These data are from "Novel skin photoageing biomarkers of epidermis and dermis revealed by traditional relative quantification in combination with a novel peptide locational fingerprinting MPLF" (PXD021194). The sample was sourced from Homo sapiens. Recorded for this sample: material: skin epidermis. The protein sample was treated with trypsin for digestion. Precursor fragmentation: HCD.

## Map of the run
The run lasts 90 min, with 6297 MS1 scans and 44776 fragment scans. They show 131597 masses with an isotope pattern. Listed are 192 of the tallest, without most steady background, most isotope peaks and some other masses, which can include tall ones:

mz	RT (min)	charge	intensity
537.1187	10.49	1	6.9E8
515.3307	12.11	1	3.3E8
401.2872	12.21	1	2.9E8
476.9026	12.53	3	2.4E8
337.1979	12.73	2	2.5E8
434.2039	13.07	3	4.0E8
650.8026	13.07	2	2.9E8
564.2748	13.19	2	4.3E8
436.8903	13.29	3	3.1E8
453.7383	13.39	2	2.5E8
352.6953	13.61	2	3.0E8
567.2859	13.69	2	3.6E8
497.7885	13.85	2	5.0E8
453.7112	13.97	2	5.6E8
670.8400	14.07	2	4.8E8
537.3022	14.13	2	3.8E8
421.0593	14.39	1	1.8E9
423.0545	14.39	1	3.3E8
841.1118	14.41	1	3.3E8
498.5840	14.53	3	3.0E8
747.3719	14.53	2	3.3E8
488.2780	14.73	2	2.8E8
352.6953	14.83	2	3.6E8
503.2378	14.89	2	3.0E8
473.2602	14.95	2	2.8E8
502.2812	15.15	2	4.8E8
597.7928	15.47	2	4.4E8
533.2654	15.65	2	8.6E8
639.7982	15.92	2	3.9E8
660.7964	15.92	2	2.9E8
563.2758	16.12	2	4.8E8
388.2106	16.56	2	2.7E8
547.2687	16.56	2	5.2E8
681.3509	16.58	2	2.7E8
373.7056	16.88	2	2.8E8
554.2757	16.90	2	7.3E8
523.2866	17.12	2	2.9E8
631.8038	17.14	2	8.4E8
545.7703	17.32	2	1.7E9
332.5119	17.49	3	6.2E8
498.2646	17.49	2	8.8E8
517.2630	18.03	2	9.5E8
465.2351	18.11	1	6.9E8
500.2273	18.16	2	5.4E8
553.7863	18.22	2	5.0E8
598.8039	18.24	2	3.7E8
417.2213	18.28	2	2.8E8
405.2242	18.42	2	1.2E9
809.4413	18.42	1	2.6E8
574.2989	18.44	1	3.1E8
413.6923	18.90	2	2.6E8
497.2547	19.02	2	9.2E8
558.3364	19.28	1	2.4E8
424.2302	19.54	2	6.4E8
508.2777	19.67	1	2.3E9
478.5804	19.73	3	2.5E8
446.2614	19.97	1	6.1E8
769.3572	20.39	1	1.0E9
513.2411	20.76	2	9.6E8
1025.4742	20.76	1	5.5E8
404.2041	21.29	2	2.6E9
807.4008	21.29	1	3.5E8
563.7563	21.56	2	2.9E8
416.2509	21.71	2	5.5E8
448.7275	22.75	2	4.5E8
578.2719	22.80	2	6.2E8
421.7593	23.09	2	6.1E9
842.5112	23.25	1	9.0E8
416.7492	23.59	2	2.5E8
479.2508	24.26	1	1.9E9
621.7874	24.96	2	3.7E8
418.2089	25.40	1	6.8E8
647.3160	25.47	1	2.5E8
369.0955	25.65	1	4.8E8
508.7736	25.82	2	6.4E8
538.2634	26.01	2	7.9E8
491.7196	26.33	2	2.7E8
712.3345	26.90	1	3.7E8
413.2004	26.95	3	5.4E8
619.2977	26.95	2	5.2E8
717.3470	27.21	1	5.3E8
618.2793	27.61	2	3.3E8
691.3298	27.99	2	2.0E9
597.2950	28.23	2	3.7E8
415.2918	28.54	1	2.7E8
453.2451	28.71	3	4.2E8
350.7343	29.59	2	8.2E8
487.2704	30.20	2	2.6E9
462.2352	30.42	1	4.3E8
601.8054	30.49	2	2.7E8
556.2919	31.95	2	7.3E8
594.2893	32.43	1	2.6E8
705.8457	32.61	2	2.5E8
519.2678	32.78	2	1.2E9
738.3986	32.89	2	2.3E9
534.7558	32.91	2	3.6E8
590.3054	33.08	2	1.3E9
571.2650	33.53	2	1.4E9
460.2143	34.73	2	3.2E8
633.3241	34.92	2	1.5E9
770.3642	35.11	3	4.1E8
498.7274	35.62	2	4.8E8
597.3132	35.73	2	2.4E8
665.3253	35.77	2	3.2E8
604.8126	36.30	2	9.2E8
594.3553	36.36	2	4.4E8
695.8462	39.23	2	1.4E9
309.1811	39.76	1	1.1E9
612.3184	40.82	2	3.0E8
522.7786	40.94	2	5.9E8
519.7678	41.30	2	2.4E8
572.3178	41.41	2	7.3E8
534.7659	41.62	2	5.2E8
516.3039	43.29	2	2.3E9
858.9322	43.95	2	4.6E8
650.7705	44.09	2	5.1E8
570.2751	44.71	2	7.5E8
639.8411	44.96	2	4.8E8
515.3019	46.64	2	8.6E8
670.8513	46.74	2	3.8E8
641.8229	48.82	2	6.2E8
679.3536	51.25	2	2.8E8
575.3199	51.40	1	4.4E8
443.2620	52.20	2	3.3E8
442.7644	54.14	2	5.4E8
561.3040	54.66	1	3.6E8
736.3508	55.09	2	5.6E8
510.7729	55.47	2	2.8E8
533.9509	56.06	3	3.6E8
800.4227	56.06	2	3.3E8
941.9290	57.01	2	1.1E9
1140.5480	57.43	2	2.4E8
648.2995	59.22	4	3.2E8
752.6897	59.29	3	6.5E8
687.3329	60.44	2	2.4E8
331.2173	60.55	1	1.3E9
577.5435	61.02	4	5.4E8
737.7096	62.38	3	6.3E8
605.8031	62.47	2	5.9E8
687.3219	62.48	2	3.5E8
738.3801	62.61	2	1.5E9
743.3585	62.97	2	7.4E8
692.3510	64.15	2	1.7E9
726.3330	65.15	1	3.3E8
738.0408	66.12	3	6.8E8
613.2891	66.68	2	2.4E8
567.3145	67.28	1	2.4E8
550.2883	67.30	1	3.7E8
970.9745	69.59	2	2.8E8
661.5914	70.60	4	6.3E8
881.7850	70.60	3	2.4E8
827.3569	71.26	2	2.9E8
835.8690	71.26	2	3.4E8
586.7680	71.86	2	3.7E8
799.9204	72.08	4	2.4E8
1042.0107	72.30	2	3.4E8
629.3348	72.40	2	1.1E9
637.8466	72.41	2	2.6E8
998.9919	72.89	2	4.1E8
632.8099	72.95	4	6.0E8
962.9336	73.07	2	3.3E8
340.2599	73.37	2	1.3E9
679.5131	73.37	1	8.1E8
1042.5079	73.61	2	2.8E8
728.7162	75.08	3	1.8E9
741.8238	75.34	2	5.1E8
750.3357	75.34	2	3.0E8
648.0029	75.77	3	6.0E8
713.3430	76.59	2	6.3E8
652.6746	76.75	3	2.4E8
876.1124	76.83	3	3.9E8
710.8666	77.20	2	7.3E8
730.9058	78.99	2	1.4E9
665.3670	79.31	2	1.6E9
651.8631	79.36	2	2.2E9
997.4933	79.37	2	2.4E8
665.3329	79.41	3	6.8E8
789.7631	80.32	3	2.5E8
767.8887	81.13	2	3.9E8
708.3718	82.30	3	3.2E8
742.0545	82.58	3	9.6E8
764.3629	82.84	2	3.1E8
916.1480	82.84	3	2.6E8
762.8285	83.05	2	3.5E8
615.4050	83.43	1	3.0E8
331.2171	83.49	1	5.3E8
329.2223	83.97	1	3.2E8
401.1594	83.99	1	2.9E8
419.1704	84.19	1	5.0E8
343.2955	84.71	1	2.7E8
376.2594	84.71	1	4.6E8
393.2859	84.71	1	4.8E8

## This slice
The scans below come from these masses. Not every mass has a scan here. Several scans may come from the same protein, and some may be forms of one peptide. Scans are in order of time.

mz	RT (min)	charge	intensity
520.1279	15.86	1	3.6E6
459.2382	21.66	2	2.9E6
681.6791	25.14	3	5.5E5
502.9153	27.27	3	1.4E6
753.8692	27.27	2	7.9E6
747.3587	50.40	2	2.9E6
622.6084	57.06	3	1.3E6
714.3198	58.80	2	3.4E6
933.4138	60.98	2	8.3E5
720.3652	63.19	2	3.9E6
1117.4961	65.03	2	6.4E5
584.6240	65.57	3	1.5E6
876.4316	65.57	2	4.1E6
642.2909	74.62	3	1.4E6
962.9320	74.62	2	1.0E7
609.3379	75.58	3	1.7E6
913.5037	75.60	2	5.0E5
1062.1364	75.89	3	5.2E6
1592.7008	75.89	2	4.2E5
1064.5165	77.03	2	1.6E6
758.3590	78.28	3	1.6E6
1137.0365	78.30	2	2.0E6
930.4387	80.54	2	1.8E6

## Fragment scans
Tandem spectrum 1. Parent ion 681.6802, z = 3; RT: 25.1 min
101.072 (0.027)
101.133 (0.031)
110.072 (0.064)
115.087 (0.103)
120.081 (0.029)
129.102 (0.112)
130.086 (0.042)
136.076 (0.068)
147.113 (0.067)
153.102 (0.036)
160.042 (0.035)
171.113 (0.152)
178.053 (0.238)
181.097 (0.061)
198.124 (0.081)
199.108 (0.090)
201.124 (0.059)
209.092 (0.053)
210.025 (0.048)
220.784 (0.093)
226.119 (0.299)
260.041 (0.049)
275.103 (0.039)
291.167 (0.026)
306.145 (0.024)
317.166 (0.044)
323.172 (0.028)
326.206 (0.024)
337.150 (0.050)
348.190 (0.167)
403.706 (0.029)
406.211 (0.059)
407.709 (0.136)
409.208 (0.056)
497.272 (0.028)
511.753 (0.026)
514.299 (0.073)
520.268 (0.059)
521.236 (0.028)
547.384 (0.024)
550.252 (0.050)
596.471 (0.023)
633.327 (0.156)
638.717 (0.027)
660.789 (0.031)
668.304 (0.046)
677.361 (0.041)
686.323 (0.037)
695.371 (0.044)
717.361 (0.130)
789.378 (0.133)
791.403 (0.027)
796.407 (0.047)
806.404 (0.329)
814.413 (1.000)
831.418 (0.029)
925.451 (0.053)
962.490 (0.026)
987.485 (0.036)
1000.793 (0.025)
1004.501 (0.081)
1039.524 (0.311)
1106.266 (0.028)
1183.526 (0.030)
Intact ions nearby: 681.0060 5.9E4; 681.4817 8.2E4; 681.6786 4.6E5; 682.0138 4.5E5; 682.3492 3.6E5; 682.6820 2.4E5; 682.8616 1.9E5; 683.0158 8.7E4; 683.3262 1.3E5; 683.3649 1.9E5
Fragment assignments:
147.113 → y(1) +K
406.211 → y(3) +C[Carbamidomethyl]V
521.236 → y(4) +D
717.361 → y(6) +PV
814.413 → y(7) +P
407.709 → y(7) 2+
1039.524 → y(9) +PQ
520.268 → y(9) 2+
550.252 → b(4)
806.404 → b(6) +KQ
403.706 → b(6) 2+
1004.501 → b(8) +PT
129.102 → y(1)-H2O
130.086 → y(1)-NH3
796.407 → y(7)-H2O
925.451 → y(8)-NH3
511.753 → y(9)-NH3 2+
789.378 → b(6)-NH3
987.485 → b(8)-NH3
171.113 → internal PT-CO
181.097 → internal PT-H2O
198.124 → internal QP-CO
199.108 → internal PT
226.119 → internal QP
323.172 → internal PQP
409.208 → internal PPVD
668.304 → internal PPVDC[Carbamidomethyl]V
101.072 → Imm-Q
136.076 → Imm-Y
Possible identities: {"[Carbamyl]-SYQKKQPTPQPPVDC[Carbamidomethyl]VK": "70%", "SYQK[Carbamyl]KQPTPQPPVDC[Carbamidomethyl]VK": "10%", "SYQKK[Carbamyl]QPTPQPPVDC[Carbamidomethyl]VK": "10%"}
These differ only in where the modification sits.
Protein: Loricrin (LORICRIN, P23490)

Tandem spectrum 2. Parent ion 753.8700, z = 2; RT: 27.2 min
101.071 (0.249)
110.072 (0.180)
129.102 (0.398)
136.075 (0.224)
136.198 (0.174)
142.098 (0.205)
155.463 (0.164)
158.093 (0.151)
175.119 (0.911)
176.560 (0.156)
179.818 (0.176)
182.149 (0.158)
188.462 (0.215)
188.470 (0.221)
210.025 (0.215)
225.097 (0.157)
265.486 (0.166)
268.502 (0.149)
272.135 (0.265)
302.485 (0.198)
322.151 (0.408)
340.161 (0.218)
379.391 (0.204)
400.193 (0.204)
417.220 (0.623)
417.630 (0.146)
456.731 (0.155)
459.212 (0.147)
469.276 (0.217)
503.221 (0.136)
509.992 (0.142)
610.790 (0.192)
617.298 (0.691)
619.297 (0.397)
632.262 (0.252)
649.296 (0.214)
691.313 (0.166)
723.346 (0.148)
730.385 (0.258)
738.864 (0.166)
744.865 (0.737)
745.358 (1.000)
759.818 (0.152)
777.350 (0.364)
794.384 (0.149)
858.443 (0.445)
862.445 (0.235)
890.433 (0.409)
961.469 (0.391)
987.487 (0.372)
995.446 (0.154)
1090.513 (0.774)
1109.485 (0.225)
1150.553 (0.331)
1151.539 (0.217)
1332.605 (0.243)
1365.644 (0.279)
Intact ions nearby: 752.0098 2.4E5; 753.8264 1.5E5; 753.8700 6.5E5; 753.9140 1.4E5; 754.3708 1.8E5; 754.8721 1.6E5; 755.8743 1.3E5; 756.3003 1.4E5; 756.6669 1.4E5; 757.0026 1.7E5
Fragment assignments:
175.119 → y(1) +R
417.220 → y(3) +QN
617.298 → y(5) +AE
730.385 → y(6) +L
1151.539 → y(9) +YEE
777.350 → b(6)
890.433 → b(7) +L
961.469 → b(8) +A
1090.513 → b(9) +E
1332.605 → b(11) +QN
158.093 → y(1)-NH3
272.135 → y(2)-NH3
400.193 → y(3)-NH3
862.445 → a(7)
744.865 → parent-H2O 2+
745.358 → parent-NH3 2+
101.071 → Imm-Q
136.075 → Imm-Y
Possible identities: {"RAQYEELAEQNR": "99%"}
Protein: Keratin, type I cytoskeletal 24 (KRT24, Q2M2I5) (or a close relative)

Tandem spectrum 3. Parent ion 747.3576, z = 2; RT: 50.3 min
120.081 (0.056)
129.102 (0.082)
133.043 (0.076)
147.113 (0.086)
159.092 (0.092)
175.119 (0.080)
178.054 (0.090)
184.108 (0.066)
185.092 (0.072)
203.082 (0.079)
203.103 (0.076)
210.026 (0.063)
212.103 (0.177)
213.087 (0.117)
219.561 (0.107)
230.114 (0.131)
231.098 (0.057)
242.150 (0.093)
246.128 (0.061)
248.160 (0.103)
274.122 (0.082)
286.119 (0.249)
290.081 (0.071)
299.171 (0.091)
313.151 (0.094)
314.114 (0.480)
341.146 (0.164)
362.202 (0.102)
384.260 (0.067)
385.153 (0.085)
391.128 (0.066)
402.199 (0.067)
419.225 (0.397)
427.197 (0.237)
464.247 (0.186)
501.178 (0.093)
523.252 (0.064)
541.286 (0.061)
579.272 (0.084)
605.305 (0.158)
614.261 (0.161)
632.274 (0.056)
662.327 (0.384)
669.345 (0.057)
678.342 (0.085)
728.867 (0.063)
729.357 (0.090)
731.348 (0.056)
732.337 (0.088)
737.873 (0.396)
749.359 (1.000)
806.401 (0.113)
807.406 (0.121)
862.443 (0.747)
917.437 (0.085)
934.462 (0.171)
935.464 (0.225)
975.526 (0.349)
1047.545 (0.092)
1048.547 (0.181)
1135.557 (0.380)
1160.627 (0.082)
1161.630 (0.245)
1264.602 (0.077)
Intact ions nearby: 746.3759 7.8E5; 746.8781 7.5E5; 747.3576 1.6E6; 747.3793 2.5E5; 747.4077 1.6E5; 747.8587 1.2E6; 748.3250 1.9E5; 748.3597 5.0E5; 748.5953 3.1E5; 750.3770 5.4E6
Fragment assignments:
147.113 → y(1) +K
248.160 → y(2) +T
362.202 → y(3) +N
419.225 → y(4) +G
605.305 → y(5) +W
662.327 → y(6) +G
749.359 → y(7) +S
862.443 → y(8) +I
975.526 → y(9) +L
1135.557 → y(10) +C[Carbamidomethyl]
1264.602 → y(11) +E
230.114 → b(3) +AGT
632.274 → b(6) +EC[Carbamidomethyl]L
129.102 → y(1)-H2O
402.199 → y(4)-NH3
731.348 → y(7)-H2O
732.337 → y(7)-NH3
212.103 → b(3)-H2O
341.146 → b(4)-H2O
501.178 → b(5)-H2O
614.261 → b(6)-H2O
203.103 → internal TE-CO
213.087 → internal TE-H2O
231.098 → internal TE
246.128 → internal C[Carbamidomethyl]L-CO
274.122 → internal C[Carbamidomethyl]L
290.081 → internal EC[Carbamidomethyl]
391.128 → internal TEC[Carbamidomethyl]
133.043 → Imm-C(cam)
159.092 → Imm-W
Possible identities: {"AGTEC[Carbamidomethyl]LISGWGNTK": "99%"}
Protein: Trypsin (P00761, Sus scrofa), a common contaminant

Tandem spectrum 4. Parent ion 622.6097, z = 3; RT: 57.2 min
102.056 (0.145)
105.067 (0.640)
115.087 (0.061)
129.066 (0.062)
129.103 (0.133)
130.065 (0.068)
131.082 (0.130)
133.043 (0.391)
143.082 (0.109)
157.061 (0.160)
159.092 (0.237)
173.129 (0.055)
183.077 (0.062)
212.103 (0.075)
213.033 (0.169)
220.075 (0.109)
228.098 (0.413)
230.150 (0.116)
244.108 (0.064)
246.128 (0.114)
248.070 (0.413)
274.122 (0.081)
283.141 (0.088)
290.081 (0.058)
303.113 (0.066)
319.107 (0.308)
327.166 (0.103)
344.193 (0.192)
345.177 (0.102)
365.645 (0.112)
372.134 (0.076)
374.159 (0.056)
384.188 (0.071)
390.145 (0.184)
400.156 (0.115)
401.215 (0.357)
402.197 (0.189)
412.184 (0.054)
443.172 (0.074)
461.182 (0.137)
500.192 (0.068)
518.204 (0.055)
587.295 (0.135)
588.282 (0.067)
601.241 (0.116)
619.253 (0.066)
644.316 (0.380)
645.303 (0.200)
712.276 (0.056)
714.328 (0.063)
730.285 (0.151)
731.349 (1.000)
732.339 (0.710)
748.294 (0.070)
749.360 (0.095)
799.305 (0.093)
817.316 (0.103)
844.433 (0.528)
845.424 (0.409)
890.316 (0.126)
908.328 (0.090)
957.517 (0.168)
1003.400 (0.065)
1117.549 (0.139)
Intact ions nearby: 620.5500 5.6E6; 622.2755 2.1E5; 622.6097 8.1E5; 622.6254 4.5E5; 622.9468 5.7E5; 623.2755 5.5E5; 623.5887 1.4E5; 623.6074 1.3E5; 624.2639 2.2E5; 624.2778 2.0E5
Fragment assignments:
345.177 → y(3) +N[Ammonia-loss]TK
402.197 → y(4) +G
588.282 → y(5) +W
645.303 → y(6) +G
732.339 → y(7) +S
845.424 → y(8) +I
248.070 → b(2) +SC[Carbamidomethyl]
319.107 → b(3) +A
390.145 → b(4) +A
461.182 → b(5) +A
518.204 → b(6) +G
619.253 → b(7) +T
748.294 → b(8) +E
908.328 → b(9) +C[Carbamidomethyl]
129.103 → y(1)-H2O
230.150 → y(2)-H2O
327.166 → y(3)-H2O
384.188 → y(4)-H2O
714.328 → y(7)-H2O
372.134 → b(4)-H2O
443.172 → b(5)-H2O
500.192 → b(6)-H2O
601.241 → b(7)-H2O
730.285 → b(8)-H2O
890.316 → b(9)-H2O
1003.400 → b(10)-H2O
220.075 → a(2)
303.113 → internal C[Carbamidomethyl]AA
102.056 → Imm-E
133.043 → Imm-C(cam)
159.092 → Imm-W
Possible identities: {"SC[Carbamidomethyl]AAAGTEC[Carbamidomethyl]LISGWGN[Ammonia-loss]TK": "75%"}
Protein: Trypsin (P00761, Sus scrofa), a common contaminant, if the peptide is right

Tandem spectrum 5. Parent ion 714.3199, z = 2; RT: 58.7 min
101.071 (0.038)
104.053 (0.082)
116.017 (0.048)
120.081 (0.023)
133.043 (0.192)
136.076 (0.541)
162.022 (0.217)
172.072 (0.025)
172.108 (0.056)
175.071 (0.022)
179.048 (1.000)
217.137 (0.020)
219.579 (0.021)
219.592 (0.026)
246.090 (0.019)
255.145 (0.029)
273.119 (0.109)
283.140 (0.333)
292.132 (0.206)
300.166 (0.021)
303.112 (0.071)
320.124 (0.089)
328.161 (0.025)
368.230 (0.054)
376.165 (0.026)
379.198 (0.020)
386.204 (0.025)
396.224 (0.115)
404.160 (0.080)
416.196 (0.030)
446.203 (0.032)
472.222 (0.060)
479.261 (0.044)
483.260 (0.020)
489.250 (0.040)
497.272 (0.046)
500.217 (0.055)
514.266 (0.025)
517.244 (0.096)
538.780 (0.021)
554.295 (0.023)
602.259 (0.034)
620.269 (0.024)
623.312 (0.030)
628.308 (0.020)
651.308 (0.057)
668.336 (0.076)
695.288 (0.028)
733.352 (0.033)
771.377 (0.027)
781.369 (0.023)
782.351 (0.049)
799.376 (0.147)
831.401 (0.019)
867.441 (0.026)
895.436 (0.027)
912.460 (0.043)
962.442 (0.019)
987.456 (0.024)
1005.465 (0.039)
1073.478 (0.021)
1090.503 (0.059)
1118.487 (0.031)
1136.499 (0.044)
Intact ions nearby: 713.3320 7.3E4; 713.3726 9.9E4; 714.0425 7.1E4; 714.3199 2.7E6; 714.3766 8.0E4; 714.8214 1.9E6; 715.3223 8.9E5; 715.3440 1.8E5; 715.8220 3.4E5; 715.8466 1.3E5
Fragment assignments:
179.048 → y(1) +C[Carbamidomethyl]
292.132 → y(2) +I
695.288 → y(6)
1090.503 → y(10)
175.071 → b(2) +SS
620.269 → b(6)
733.352 → b(7) +I
1005.465 → b(10) +TGN
1136.499 → b(11) +M
1073.478 → y(10)-NH3
320.124 → b(3)-H2O
602.259 → b(6)-H2O
987.456 → b(10)-H2O
1118.487 → b(11)-H2O
172.072 → internal GN
246.090 → internal NM
273.119 → internal TGN
283.140 → internal PGQ
303.112 → internal GNM
386.204 → internal ITGN
396.224 → internal PGQI
404.160 → internal TGNM
416.196 → internal GNMI
446.203 → internal YPGQ
497.272 → internal PGQIT
554.295 → internal PGQITG
101.071 → Imm-Q
104.053 → Imm-M
133.043 → Imm-C(cam)
136.076 → Imm-Y
Possible identities: {"SSYPGQITGNMIC[Carbamidomethyl]": "99%"}
Protein: Trypsin (P00761, Sus scrofa), a common contaminant

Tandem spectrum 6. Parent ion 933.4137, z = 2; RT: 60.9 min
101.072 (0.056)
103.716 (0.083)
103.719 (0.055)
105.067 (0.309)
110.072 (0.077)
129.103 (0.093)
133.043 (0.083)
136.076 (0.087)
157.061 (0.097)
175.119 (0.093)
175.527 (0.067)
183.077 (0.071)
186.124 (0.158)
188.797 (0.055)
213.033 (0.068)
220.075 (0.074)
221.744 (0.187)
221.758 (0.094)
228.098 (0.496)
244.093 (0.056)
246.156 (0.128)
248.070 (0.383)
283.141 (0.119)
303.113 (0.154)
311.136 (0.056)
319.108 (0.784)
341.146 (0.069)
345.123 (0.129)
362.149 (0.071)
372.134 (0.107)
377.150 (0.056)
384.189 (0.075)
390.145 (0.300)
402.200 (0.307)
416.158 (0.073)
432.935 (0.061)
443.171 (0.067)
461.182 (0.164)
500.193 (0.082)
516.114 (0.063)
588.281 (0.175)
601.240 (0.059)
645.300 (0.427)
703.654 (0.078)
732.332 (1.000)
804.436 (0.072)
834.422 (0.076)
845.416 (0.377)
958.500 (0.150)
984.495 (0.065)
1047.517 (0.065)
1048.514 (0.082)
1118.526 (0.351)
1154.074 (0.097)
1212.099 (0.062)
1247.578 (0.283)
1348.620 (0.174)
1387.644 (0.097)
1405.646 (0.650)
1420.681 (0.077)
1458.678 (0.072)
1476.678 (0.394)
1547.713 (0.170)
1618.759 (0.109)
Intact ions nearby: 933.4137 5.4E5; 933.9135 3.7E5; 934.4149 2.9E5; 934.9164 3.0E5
Fragment assignments:
402.200 → y(4)
588.281 → y(5) +W
645.300 → y(6) +G
732.332 → y(7) +S
845.416 → y(8) +I
958.500 → y(9) +L
1118.526 → y(10) +C[Carbamidomethyl]
1247.578 → y(11) +E
1348.620 → y(12) +T
1405.646 → y(13) +G
1476.678 → y(14) +A
1547.713 → y(15) +A
1618.759 → y(16) +A
248.070 → b(2) +SC[Carbamidomethyl]
319.108 → b(3) +A
390.145 → b(4) +A
461.182 → b(5) +A
129.103 → y(1)-H2O
384.189 → y(4)-H2O
1387.644 → y(13)-H2O
1458.678 → y(14)-H2O
372.134 → b(4)-H2O
443.171 → b(5)-H2O
500.193 → b(6)-H2O
601.240 → b(7)-H2O
220.075 → a(2)
362.149 → a(4)
303.113 → internal C[Carbamidomethyl]AA
133.043 → Imm-C(cam)
Possible identities: {"SC[Carbamidomethyl]AAAGTEC[Carbamidomethyl]LISGWGN[Ammonia-loss]TK": "70%"}
Protein: Trypsin (P00761, Sus scrofa), a common contaminant, if the peptide is right

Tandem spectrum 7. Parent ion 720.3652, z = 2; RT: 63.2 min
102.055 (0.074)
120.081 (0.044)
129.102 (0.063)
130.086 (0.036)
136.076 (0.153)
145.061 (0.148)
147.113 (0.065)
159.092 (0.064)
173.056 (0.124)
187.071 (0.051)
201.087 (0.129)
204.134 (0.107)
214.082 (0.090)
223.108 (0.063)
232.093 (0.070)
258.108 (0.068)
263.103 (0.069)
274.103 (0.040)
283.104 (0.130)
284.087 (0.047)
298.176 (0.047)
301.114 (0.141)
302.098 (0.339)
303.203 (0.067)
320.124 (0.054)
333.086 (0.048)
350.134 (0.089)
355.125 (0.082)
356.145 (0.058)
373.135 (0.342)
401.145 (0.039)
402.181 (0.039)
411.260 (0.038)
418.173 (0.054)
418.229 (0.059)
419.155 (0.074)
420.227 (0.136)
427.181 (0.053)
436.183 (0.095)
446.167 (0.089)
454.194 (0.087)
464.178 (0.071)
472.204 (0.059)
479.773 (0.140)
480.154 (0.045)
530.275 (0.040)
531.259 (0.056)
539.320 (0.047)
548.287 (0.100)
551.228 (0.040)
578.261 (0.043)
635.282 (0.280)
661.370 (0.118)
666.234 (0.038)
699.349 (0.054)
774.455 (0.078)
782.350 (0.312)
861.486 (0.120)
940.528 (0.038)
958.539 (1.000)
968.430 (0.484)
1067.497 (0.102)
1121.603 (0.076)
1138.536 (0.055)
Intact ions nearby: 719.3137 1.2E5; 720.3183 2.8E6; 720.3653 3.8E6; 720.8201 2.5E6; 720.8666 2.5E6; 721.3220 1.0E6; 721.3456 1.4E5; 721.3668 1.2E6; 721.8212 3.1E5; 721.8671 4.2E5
Fragment assignments:
147.113 → y(1) +K
420.227 → y(3) +C[Carbamidomethyl]L
548.287 → y(4) +Q
661.370 → y(5) +L
774.455 → y(6) +L
861.486 → y(7) +S
958.539 → y(8) +P
479.773 → y(8) 2+
1121.603 → y(9) +Y
145.061 → b(2) +SG
232.093 → b(3) +S
129.102 → y(1)-H2O
130.086 → y(1)-NH3
530.275 → y(4)-H2O
531.259 → y(4)-NH3
940.528 → y(8)-H2O
214.082 → b(3)-H2O
301.114 → b(4)-H2O
464.178 → b(5)-H2O
298.176 → internal PSL
402.181 → internal LQC[Carbamidomethyl]
411.260 → internal PSLL
539.320 → internal PSLLQ
699.349 → internal PSLLQC[Carbamidomethyl]
136.076 → Imm-Y
Possible identities: {"SGSSYPSLLQC[Carbamidomethyl]LK": "99%"}
Protein: Trypsin (P00761, Sus scrofa), a common contaminant

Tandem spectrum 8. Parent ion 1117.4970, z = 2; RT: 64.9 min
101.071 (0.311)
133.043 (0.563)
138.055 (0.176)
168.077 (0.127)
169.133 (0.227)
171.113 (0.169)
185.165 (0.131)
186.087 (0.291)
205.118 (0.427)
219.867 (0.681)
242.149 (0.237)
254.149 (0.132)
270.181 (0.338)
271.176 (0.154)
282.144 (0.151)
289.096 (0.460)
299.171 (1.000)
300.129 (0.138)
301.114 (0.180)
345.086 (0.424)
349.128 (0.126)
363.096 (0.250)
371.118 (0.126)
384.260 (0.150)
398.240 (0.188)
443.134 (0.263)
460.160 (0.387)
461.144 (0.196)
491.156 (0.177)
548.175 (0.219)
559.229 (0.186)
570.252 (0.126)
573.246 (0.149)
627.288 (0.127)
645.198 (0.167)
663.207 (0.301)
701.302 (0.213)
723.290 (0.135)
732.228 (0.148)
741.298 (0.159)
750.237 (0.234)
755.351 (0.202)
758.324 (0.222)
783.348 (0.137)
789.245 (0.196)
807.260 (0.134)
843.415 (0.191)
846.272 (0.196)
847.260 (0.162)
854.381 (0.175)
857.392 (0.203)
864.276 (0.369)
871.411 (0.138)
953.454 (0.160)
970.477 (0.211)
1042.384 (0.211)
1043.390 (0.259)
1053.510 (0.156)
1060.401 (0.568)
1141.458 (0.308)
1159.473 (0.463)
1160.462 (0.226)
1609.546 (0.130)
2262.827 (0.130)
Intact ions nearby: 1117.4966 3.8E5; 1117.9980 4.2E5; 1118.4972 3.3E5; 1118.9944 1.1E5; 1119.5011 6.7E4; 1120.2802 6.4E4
Fragment assignments:
205.118 → y(2) +VS
363.096 → b(3) +DSC[Carbamidomethyl]
491.156 → b(4) +Q
548.175 → b(5) +G
663.207 → b(6) +D
750.237 → b(7) +S
807.260 → b(8) +G
864.276 → b(9) +G
1060.401 → b(11) +PV
1159.473 → b(12) +V
345.086 → b(3)-H2O
645.198 → b(6)-H2O
732.228 → b(7)-H2O
789.245 → b(8)-H2O
846.272 → b(9)-H2O
847.260 → b(9)-NH3
1042.384 → b(11)-H2O
1141.458 → b(12)-H2O
254.149 → internal GPV
270.181 → internal GIV
299.171 → internal GQL
300.129 → internal NGQ
301.114 → internal QGD
398.240 → internal QGIV
460.160 → internal C[Carbamidomethyl]NGQ
461.144 → internal C[Carbamidomethyl]QGD
101.071 → Imm-Q
133.043 → Imm-C(cam)
1043.390 → b(11)-H2O isotope
Possible identities: {"DSC[Carbamidomethyl]QGDSGGPVVC[Carbamidomethyl]NGQLQGIVS": "90%"}
Protein: Trypsin (P00761, Sus scrofa), a common contaminant

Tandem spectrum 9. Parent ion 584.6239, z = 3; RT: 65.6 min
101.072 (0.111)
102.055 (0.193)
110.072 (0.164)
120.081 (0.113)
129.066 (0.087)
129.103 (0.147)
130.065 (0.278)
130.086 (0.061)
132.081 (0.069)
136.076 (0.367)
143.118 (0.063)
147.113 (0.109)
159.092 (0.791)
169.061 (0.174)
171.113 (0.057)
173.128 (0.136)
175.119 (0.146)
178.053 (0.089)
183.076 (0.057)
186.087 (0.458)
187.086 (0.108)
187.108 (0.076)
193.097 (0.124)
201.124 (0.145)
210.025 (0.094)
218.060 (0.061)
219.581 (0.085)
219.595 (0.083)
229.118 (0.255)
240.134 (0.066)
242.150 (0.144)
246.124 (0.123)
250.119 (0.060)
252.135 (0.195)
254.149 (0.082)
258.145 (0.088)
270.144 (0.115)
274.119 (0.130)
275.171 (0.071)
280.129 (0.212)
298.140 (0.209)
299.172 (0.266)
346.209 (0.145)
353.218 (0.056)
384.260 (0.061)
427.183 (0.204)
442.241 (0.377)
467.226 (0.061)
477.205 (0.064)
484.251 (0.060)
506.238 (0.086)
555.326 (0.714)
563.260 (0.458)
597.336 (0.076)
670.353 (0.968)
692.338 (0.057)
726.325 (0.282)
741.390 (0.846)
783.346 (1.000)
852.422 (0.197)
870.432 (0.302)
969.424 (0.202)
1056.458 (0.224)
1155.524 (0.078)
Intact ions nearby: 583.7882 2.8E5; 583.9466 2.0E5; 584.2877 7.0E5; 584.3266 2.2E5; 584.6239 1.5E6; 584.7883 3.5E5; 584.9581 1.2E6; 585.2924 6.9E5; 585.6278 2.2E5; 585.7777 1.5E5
Fragment assignments:
147.113 → y(1) +K
275.171 → y(2) +Q
346.209 → y(3) +A
506.238 → y(4) +C[Carbamidomethyl]
563.260 → y(5) +G
726.325 → y(6) +Y
783.346 → y(7) +G
969.424 → y(8) +W
1056.458 → y(9) +S
1155.524 → y(10) +V
186.087 → b(2) +GQ
299.172 → b(3) +L
484.251 → b(5) +QG
597.336 → b(6) +I
129.103 → y(1)-H2O
130.086 → y(1)-NH3
258.145 → y(2)-NH3
169.061 → b(2)-NH3
467.226 → b(5)-NH3
101.072 → Imm-Q
136.076 → Imm-Y
159.092 → Imm-W
Possible identities: {"GQLQGIVSWGYGC[Carbamidomethyl]AQK": "99%"}
Protein: Trypsin (P00761, Sus scrofa), a common contaminant

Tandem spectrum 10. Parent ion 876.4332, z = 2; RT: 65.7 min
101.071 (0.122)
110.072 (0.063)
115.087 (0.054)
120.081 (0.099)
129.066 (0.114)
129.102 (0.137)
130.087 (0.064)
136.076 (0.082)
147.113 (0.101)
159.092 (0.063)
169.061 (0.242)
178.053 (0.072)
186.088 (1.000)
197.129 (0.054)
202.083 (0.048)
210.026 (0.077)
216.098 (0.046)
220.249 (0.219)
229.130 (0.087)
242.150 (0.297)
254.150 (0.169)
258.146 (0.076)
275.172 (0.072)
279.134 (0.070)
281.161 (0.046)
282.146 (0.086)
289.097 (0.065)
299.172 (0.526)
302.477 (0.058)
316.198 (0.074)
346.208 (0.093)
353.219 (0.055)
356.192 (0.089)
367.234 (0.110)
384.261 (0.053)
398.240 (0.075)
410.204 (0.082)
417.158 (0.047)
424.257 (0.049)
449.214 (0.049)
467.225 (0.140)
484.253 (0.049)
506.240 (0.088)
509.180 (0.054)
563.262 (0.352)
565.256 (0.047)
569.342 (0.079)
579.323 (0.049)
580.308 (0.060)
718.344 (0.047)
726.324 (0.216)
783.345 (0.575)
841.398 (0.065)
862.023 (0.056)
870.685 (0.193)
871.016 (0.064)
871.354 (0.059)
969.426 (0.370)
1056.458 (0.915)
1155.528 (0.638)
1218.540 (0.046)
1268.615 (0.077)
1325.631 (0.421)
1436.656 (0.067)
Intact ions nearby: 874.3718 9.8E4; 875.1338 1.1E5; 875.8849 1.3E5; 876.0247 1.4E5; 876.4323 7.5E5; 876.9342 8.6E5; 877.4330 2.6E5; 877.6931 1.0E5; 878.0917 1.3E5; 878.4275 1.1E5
The same neutral mass as scan 9, in a different charge state and at about the same time. Shared peaks include scan 9's y(3), y(4), y(5), y(6), y(7), y(8), y(9) and y(10).
Fragment assignments:
147.113 → y(1) +K
275.172 → y(2) +Q
346.208 → y(3) +A
506.240 → y(4) +C[Carbamidomethyl]
563.262 → y(5) +G
726.324 → y(6) +Y
783.345 → y(7) +G
969.426 → y(8) +W
1056.458 → y(9) +S
1155.528 → y(10) +V
1268.615 → y(11) +I
1325.631 → y(12) +G
186.088 → b(2) +GQ
299.172 → b(3) +L
484.253 → b(5) +QG
129.102 → y(1)-H2O
130.087 → y(1)-NH3
258.146 → y(2)-NH3
1436.656 → y(13)-NH3
718.344 → y(13)-H2O 2+
169.061 → b(2)-NH3
281.161 → b(3)-H2O
282.146 → b(3)-NH3
410.204 → b(4)-NH3
467.225 → b(5)-NH3
579.323 → b(6)-H2O
580.308 → b(6)-NH3
242.150 → internal QL
289.097 → internal GC[Carbamidomethyl]A
398.240 → internal QGIV
417.158 → internal GC[Carbamidomethyl]AQ
101.071 → Imm-Q
136.076 → Imm-Y
159.092 → Imm-W
Possible identities: {"GQLQGIVSWGYGC[Carbamidomethyl]AQK": "99%"}
Protein: Trypsin (P00761, Sus scrofa), a common contaminant

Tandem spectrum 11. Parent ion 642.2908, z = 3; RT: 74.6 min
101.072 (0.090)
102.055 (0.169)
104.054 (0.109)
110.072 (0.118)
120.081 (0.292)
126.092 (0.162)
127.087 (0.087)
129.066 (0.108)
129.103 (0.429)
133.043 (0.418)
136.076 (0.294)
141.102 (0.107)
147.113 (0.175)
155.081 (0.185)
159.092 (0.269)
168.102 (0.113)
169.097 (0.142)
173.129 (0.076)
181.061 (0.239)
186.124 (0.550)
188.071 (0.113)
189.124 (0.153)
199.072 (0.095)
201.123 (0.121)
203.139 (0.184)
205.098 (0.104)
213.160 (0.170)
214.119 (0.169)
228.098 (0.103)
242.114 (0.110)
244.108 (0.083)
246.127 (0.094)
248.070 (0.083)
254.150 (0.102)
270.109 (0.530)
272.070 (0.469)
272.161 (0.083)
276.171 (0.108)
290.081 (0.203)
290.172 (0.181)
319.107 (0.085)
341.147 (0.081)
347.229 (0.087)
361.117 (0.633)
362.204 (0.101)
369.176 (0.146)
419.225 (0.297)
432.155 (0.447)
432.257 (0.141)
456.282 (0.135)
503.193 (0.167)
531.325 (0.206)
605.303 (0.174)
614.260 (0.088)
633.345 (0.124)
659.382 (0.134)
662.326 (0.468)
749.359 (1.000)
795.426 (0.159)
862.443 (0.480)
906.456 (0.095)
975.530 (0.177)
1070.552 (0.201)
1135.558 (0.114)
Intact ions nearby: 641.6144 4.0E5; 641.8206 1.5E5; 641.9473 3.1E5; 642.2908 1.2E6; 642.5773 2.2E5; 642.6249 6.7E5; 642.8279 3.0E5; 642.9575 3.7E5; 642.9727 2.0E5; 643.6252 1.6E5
Against scan 3, the neutral mass is about 431.15 Da heavier. Recurring here: that scan's y(3), y(4), y(5), y(6), y(7), y(8), y(9) and y(10).
Fragment assignments:
147.113 → y(1) +K
362.204 → y(3) +NT
419.225 → y(4) +G
605.303 → y(5) +W
662.326 → y(6) +G
749.359 → y(7) +S
862.443 → y(8) +I
975.530 → y(9) +L
1135.558 → y(10) +C[Carbamidomethyl]
290.081 → b(2) +[Acetyl]-SC[Carbamidomethyl]
361.117 → b(3) +A
432.155 → b(4) +A
503.193 → b(5) +A
129.103 → y(1)-H2O
272.070 → b(2)-H2O
102.055 → a(1)
101.072 → internal AG-CO
129.066 → internal AG
173.129 → internal IS-CO
201.123 → internal IS
214.119 → internal AAA
244.108 → internal GW
133.043 → Imm-C(cam)
159.092 → Imm-W
Possible identities: {"[Acetyl]-SC[Carbamidomethyl]AAAGTEC[Carbamidomethyl]LISGWGNTK": "90%"}
Protein: Trypsin (P00761, Sus scrofa), a common contaminant

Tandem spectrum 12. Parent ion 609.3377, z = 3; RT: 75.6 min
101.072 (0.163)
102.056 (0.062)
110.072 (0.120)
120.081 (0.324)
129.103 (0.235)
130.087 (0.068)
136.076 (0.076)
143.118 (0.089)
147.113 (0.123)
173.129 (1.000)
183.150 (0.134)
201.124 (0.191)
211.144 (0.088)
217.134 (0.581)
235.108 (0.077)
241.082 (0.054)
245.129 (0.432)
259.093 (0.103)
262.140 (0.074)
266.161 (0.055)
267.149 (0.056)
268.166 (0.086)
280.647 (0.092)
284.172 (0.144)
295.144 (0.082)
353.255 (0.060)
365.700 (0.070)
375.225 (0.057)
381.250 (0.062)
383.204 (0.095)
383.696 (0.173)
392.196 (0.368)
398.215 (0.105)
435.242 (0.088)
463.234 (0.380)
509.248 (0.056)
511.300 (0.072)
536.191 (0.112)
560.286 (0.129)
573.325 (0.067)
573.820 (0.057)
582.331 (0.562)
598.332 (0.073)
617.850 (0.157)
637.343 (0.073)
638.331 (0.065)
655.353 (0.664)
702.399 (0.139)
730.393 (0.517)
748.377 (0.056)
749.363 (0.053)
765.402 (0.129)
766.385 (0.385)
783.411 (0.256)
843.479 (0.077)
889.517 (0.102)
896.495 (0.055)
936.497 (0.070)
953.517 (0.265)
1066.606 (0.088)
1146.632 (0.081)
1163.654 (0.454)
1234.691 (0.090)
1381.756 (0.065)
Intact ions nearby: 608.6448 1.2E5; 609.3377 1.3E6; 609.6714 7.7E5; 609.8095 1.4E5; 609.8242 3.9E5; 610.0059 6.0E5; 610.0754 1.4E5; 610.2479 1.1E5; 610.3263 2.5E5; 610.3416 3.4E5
Fragment assignments:
147.113 → y(1) +K
284.172 → y(2) +H
398.215 → y(3) +N
511.300 → y(4) +I
598.332 → y(5) +S
655.353 → y(6) +G
783.411 → y(7) +Q
896.495 → y(8) +L
953.517 → y(9) +G
1066.606 → y(10) +L
1163.654 → y(11) +P
582.331 → y(11) 2+
1234.691 → y(12) +A
617.850 → y(12) 2+
1381.756 → y(13) +F
201.124 → b(2) +SL
129.103 → y(1)-H2O
130.087 → y(1)-NH3
266.161 → y(2)-H2O
637.343 → y(6)-H2O
638.331 → y(6)-NH3
765.402 → y(7)-H2O
766.385 → y(7)-NH3
383.204 → y(7)-H2O 2+
383.696 → y(7)-NH3 2+
936.497 → y(9)-NH3
1146.632 → y(11)-NH3
573.325 → y(11)-H2O 2+
573.820 → y(11)-NH3 2+
173.129 → a(2)
183.150 → internal LP-CO
211.144 → internal LP
217.134 → internal PF-CO
245.129 → internal PF
267.149 → internal FF-CO
268.166 → internal PLG
295.144 → internal FF
381.250 → internal PLGL
392.196 → internal PFF
463.234 → internal PFFA
560.286 → internal PFFAP
101.072 → Imm-Q
110.072 → Imm-H
120.081 → Imm-F
Possible identities: {"SLPFFAPLGLQGSINHK": "99%"}
Protein: Gasdermin-A (GSDMA, Q96QA5)

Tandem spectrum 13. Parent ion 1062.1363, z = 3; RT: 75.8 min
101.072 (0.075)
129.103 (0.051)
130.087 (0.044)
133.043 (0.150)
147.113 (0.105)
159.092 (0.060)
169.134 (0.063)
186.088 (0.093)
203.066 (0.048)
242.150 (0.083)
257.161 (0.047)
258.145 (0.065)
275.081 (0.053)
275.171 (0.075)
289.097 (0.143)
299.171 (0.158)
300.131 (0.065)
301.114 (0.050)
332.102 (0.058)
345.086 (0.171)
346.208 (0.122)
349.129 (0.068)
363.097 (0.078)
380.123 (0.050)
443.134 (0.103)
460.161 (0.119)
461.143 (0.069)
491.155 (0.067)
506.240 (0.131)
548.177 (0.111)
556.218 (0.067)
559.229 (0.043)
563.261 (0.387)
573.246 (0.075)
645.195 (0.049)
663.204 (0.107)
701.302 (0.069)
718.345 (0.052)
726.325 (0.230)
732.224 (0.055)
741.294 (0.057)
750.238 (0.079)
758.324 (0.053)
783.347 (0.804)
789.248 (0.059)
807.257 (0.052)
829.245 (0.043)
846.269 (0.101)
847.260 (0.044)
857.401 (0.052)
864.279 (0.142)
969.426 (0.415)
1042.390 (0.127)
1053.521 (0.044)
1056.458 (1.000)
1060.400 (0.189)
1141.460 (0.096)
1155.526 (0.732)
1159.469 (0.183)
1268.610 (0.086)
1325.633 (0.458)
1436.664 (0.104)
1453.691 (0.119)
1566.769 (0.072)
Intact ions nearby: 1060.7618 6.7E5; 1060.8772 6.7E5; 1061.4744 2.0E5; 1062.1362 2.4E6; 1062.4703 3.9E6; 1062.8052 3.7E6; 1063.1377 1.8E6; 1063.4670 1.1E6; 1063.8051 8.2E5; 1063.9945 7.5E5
Relative to scan 8, the neutral mass is about 950.41 Da heavier. The peaks in common include scan 8's b(4), b(5), b(6), b(7), b(8), b(9), b(11) and b(12). Moved by the same mass: that scan's y(2) to 1155.526 (y(10) here).
Fragment assignments:
147.113 → y(1) +K
275.171 → y(2) +Q
346.208 → y(3) +A
506.240 → y(4) +C[Carbamidomethyl]
563.261 → y(5) +G
726.325 → y(6) +Y
783.347 → y(7) +G
969.426 → y(8) +W
1056.458 → y(9) +S
1155.526 → y(10) +V
1268.610 → y(11) +I
1325.633 → y(12) +G
1453.691 → y(13) +Q
1566.769 → y(14) +L
203.066 → b(2) +DS
363.097 → b(3) +C[Carbamidomethyl]
491.155 → b(4) +Q
548.177 → b(5) +G
663.204 → b(6) +D
750.238 → b(7) +S
807.257 → b(8) +G
864.279 → b(9) +G
1060.400 → b(11) +PV
1159.469 → b(12) +V
129.103 → y(1)-H2O
130.087 → y(1)-NH3
257.161 → y(2)-H2O
258.145 → y(2)-NH3
1436.664 → y(13)-NH3
718.345 → y(13)-H2O 2+
345.086 → b(3)-H2O
645.195 → b(6)-H2O
732.224 → b(7)-H2O
789.248 → b(8)-H2O
846.269 → b(9)-H2O
847.260 → b(9)-NH3
1042.390 → b(11)-H2O
1141.460 → b(12)-H2O
186.088 → internal QG
242.150 → internal QL
275.081 → internal C[Carbamidomethyl]N
289.097 → internal C[Carbamidomethyl]Q
299.171 → internal GQL
300.131 → internal NGQ
301.114 → internal QGD
332.102 → internal C[Carbamidomethyl]NG
460.161 → internal C[Carbamidomethyl]NGQ
461.143 → internal C[Carbamidomethyl]QGD
101.072 → Imm-Q
133.043 → Imm-C(cam)
159.092 → Imm-W
Possible identities: {"DSC[Carbamidomethyl]QGDSGGPVVC[Carbamidomethyl]NGQLQGIVSWGYGC[Carbamidomethyl]AQK": "99%"}
Protein: Trypsin (P00761, Sus scrofa), a common contaminant

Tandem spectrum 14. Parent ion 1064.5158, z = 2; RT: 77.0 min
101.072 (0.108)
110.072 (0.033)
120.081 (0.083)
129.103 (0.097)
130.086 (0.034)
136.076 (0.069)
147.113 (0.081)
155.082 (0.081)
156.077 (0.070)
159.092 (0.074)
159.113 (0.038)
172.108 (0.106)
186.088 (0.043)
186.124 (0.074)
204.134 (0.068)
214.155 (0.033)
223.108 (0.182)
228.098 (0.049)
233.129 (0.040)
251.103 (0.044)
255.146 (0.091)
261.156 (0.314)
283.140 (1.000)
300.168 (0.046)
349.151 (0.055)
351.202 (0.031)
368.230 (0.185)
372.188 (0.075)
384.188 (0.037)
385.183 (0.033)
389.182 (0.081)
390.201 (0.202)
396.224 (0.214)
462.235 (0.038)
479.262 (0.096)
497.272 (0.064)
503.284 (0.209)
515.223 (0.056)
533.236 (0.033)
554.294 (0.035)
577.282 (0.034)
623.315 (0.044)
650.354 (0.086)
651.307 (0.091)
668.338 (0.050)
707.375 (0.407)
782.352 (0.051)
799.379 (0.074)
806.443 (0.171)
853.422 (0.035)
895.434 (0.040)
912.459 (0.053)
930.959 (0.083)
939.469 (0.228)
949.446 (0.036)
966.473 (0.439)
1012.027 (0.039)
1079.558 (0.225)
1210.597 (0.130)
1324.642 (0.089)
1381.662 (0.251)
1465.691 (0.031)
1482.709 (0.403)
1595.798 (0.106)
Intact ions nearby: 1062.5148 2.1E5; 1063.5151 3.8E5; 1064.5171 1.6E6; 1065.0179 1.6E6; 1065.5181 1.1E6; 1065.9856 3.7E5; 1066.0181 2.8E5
Fragment assignments:
147.113 → y(1) +K
204.134 → y(2) +G
261.156 → y(3) +G
390.201 → y(4) +E
503.284 → y(5) +L
650.354 → y(6) +F
707.375 → y(7) +G
806.443 → y(8) +V
966.473 → y(9) +C[Carbamidomethyl]
1079.558 → y(10) +I
1210.597 → y(11) +M
1324.642 → y(12) +N
1381.662 → y(13) +G
1482.709 → y(14) +T
1595.798 → y(15) +I
939.469 → y(18) 2+ +PGQ
251.103 → b(2) +SY
533.236 → b(5) +PGQ
129.103 → y(1)-H2O
130.086 → y(1)-NH3
186.124 → y(2)-H2O
372.188 → y(4)-H2O
949.446 → y(9)-NH3
1465.691 → y(14)-NH3
853.422 → y(16)-H2O 2+
930.959 → y(18)-NH3 2+
515.223 → b(5)-H2O
223.108 → a(2)
155.082 → internal PG
186.088 → internal GQ
283.140 → internal PGQ
396.224 → internal PGQI
497.272 → internal PGQIT
554.294 → internal PGQITG
101.072 → Imm-Q
120.081 → Imm-F
136.076 → Imm-Y
Possible identities: {"SYPGQITGNMIC[Carbamidomethyl]VGFLEGGK": "99%"}
Protein: Trypsin (P00761, Sus scrofa), a common contaminant

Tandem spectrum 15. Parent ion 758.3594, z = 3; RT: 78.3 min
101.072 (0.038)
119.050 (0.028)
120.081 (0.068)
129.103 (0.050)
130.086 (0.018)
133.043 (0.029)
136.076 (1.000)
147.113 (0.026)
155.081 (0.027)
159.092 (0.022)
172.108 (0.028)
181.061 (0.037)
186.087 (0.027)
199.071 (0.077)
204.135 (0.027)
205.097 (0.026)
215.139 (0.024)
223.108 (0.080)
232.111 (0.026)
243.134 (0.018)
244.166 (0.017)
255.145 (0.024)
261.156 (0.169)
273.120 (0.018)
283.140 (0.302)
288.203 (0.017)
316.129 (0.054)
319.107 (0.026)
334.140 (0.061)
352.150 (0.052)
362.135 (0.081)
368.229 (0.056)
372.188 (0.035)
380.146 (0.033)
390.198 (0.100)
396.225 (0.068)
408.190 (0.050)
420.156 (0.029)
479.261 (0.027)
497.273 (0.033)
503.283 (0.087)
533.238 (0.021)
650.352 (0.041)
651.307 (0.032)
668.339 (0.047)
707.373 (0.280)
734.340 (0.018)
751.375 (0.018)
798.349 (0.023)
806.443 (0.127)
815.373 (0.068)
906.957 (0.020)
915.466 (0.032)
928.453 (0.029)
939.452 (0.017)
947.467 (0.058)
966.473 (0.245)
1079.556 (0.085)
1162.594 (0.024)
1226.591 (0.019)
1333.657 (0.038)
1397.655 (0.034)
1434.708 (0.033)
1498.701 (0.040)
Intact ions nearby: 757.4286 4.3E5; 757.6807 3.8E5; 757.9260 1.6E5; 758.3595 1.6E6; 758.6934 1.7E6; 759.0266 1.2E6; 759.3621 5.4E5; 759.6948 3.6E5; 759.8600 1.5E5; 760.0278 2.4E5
Against scan 14, this peptide measures about 145.04 Da heavier. Recurring here: that scan's y(3), y(4), y(5), y(6), y(7), y(8), y(9) and y(10).
Fragment assignments:
147.113 → y(1) +K
204.135 → y(2) +G
261.156 → y(3) +G
390.198 → y(4) +E
503.283 → y(5) +L
650.352 → y(6) +F
707.373 → y(7) +G
806.443 → y(8) +V
966.473 → y(9) +C[Carbamidomethyl]
1079.556 → y(10) +I
1226.591 → y(11) +M[Oxidation]
1397.655 → y(13) +GN
1498.701 → y(14) +T
947.467 → y(18) 2+
380.146 → b(3) +[Acetyl]-SSY
129.103 → y(1)-H2O
130.086 → y(1)-NH3
372.188 → y(4)-H2O
1162.594 → y(11)-CH4SO
1333.657 → y(13)-CH4SO
1434.708 → y(14)-CH4SO
915.466 → y(18)-CH4SO 2+
199.071 → b(2)-H2O
362.135 → b(3)-H2O
352.150 → a(3)
155.081 → internal PG
186.087 → internal GQ
205.097 → internal GF
215.139 → internal IT
243.134 → internal LE
273.120 → internal TGN
283.140 → internal PGQ
319.107 → internal GNM[Oxidation]
396.225 → internal PGQI
420.156 → internal TGNM[Oxidation]
497.273 → internal PGQIT
101.072 → Imm-Q
120.081 → Imm-F
133.043 → Imm-C(cam)
136.076 → Imm-Y
Possible identities: {"[Acetyl]-SSYPGQITGNM[Oxidation]IC[Carbamidomethyl]VGFLEGGK": "85%"}
Protein: Trypsin (P00761, Sus scrofa), a common contaminant

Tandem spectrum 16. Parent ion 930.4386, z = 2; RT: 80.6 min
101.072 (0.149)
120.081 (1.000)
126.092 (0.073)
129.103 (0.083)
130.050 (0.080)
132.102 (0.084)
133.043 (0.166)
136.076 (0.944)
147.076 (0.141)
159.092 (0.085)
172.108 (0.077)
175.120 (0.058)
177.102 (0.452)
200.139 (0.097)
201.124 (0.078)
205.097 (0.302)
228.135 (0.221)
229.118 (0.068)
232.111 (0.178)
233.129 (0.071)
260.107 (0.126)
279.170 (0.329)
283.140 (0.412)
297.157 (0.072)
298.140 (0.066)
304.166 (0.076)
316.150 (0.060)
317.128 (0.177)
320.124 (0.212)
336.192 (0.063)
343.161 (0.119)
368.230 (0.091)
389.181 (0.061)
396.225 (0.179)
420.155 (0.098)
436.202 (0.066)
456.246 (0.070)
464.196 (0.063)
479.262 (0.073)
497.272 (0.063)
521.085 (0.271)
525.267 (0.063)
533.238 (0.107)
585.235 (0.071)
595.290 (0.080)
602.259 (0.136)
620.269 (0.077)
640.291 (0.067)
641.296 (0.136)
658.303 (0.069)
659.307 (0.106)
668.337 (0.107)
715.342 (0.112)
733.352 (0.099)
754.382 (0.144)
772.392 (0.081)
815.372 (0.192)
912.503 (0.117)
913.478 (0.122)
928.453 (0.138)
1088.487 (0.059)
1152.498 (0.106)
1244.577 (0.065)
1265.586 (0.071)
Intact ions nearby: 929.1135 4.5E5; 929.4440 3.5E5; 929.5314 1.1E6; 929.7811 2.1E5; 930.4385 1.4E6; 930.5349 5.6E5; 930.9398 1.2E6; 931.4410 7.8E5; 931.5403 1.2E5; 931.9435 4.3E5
Fragment assignments:
132.102 → y(1) +L
279.170 → y(2) +F
336.192 → y(3) +G
595.290 → y(5) +C[Carbamidomethyl]V
620.269 → b(6)
733.352 → b(7) +I
1152.498 → b(11)
1265.586 → b(12) +I
320.124 → b(3)-H2O
602.259 → b(6)-H2O
715.342 → b(7)-H2O
147.076 → a(2)
283.140 → internal PGQ
304.166 → internal VGF
317.128 → internal C[Carbamidomethyl]VG
396.225 → internal PGQI
420.155 → internal TGNM[Oxidation]
464.196 → internal C[Carbamidomethyl]VGF
497.272 → internal PGQIT
101.072 → Imm-Q
120.081 → Imm-F
133.043 → Imm-C(cam)
136.076 → Imm-Y
Possible identities: {"SSYPGQITGNM[Oxidation]IC[Carbamidomethyl]VGFL": "90%"}
Protein: Trypsin (P00761, Sus scrofa), a common contaminant

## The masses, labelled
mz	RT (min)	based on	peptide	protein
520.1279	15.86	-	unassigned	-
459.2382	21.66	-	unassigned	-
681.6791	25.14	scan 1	[Carbamyl]-SYQKKQPTPQPPVDC[Carbamidomethyl]VK (site uncertain)	LORICRIN
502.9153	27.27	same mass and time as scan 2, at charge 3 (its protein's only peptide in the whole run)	RAQYEELAEQNR	KRT24 (or a close relative) (rests on one peptide)
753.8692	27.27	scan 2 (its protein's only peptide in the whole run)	RAQYEELAEQNR	KRT24 (or a close relative) (rests on one peptide)
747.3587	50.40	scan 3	AGTEC[Carbamidomethyl]LISGWGNTK	Trypsin (P00761) of Sus scrofa, a contaminant
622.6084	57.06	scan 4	SC[Carbamidomethyl]AAAGTEC[Carbamidomethyl]LISGWGN[Ammonia-loss]TK (uncertain)	Trypsin (P00761) of Sus scrofa, a contaminant, if the peptide is right
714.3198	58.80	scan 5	SSYPGQITGNMIC[Carbamidomethyl]	Trypsin (P00761) of Sus scrofa, a contaminant
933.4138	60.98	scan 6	SC[Carbamidomethyl]AAAGTEC[Carbamidomethyl]LISGWGN[Ammonia-loss]TK (uncertain)	Trypsin (P00761) of Sus scrofa, a contaminant, if the peptide is right
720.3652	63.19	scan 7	SGSSYPSLLQC[Carbamidomethyl]LK	Trypsin (P00761) of Sus scrofa, a contaminant
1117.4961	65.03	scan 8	DSC[Carbamidomethyl]QGDSGGPVVC[Carbamidomethyl]NGQLQGIVS	Trypsin (P00761) of Sus scrofa, a contaminant
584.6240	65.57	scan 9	GQLQGIVSWGYGC[Carbamidomethyl]AQK	Trypsin (P00761) of Sus scrofa, a contaminant
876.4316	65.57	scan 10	GQLQGIVSWGYGC[Carbamidomethyl]AQK	Trypsin (P00761) of Sus scrofa, a contaminant
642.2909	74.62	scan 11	[Acetyl]-SC[Carbamidomethyl]AAAGTEC[Carbamidomethyl]LISGWGNTK	Trypsin (P00761) of Sus scrofa, a contaminant
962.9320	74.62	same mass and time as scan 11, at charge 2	[Acetyl]-SC[Carbamidomethyl]AAAGTEC[Carbamidomethyl]LISGWGNTK	Trypsin (P00761) of Sus scrofa, a contaminant
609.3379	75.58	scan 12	SLPFFAPLGLQGSINHK	GSDMA
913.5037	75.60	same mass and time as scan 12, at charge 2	SLPFFAPLGLQGSINHK	GSDMA
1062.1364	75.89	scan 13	DSC[Carbamidomethyl]QGDSGGPVVC[Carbamidomethyl]NGQLQGIVSWGYGC[Carbamidomethyl]AQK	Trypsin (P00761) of Sus scrofa, a contaminant
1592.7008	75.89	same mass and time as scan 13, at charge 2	DSC[Carbamidomethyl]QGDSGGPVVC[Carbamidomethyl]NGQLQGIVSWGYGC[Carbamidomethyl]AQK	Trypsin (P00761) of Sus scrofa, a contaminant
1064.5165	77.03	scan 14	SYPGQITGNMIC[Carbamidomethyl]VGFLEGGK	Trypsin (P00761) of Sus scrofa, a contaminant
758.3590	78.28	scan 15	[Acetyl]-SSYPGQITGNM[Oxidation]IC[Carbamidomethyl]VGFLEGGK	Trypsin (P00761) of Sus scrofa, a contaminant
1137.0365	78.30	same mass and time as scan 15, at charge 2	[Acetyl]-SSYPGQITGNM[Oxidation]IC[Carbamidomethyl]VGFLEGGK	Trypsin (P00761) of Sus scrofa, a contaminant
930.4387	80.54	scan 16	SSYPGQITGNM[Oxidation]IC[Carbamidomethyl]VGFL	Trypsin (P00761) of Sus scrofa, a contaminant

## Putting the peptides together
- Scans 3, 5, 7, 8, 9, 10, 11, 13, 14, 15 and 16: 10 peptides of Trypsin (P00761, Sus scrofa), a common contaminant. These scans cover residues 116-133, 135-147 and 158-208 of its 231 residues. Scans 4 and 6 may belong here too.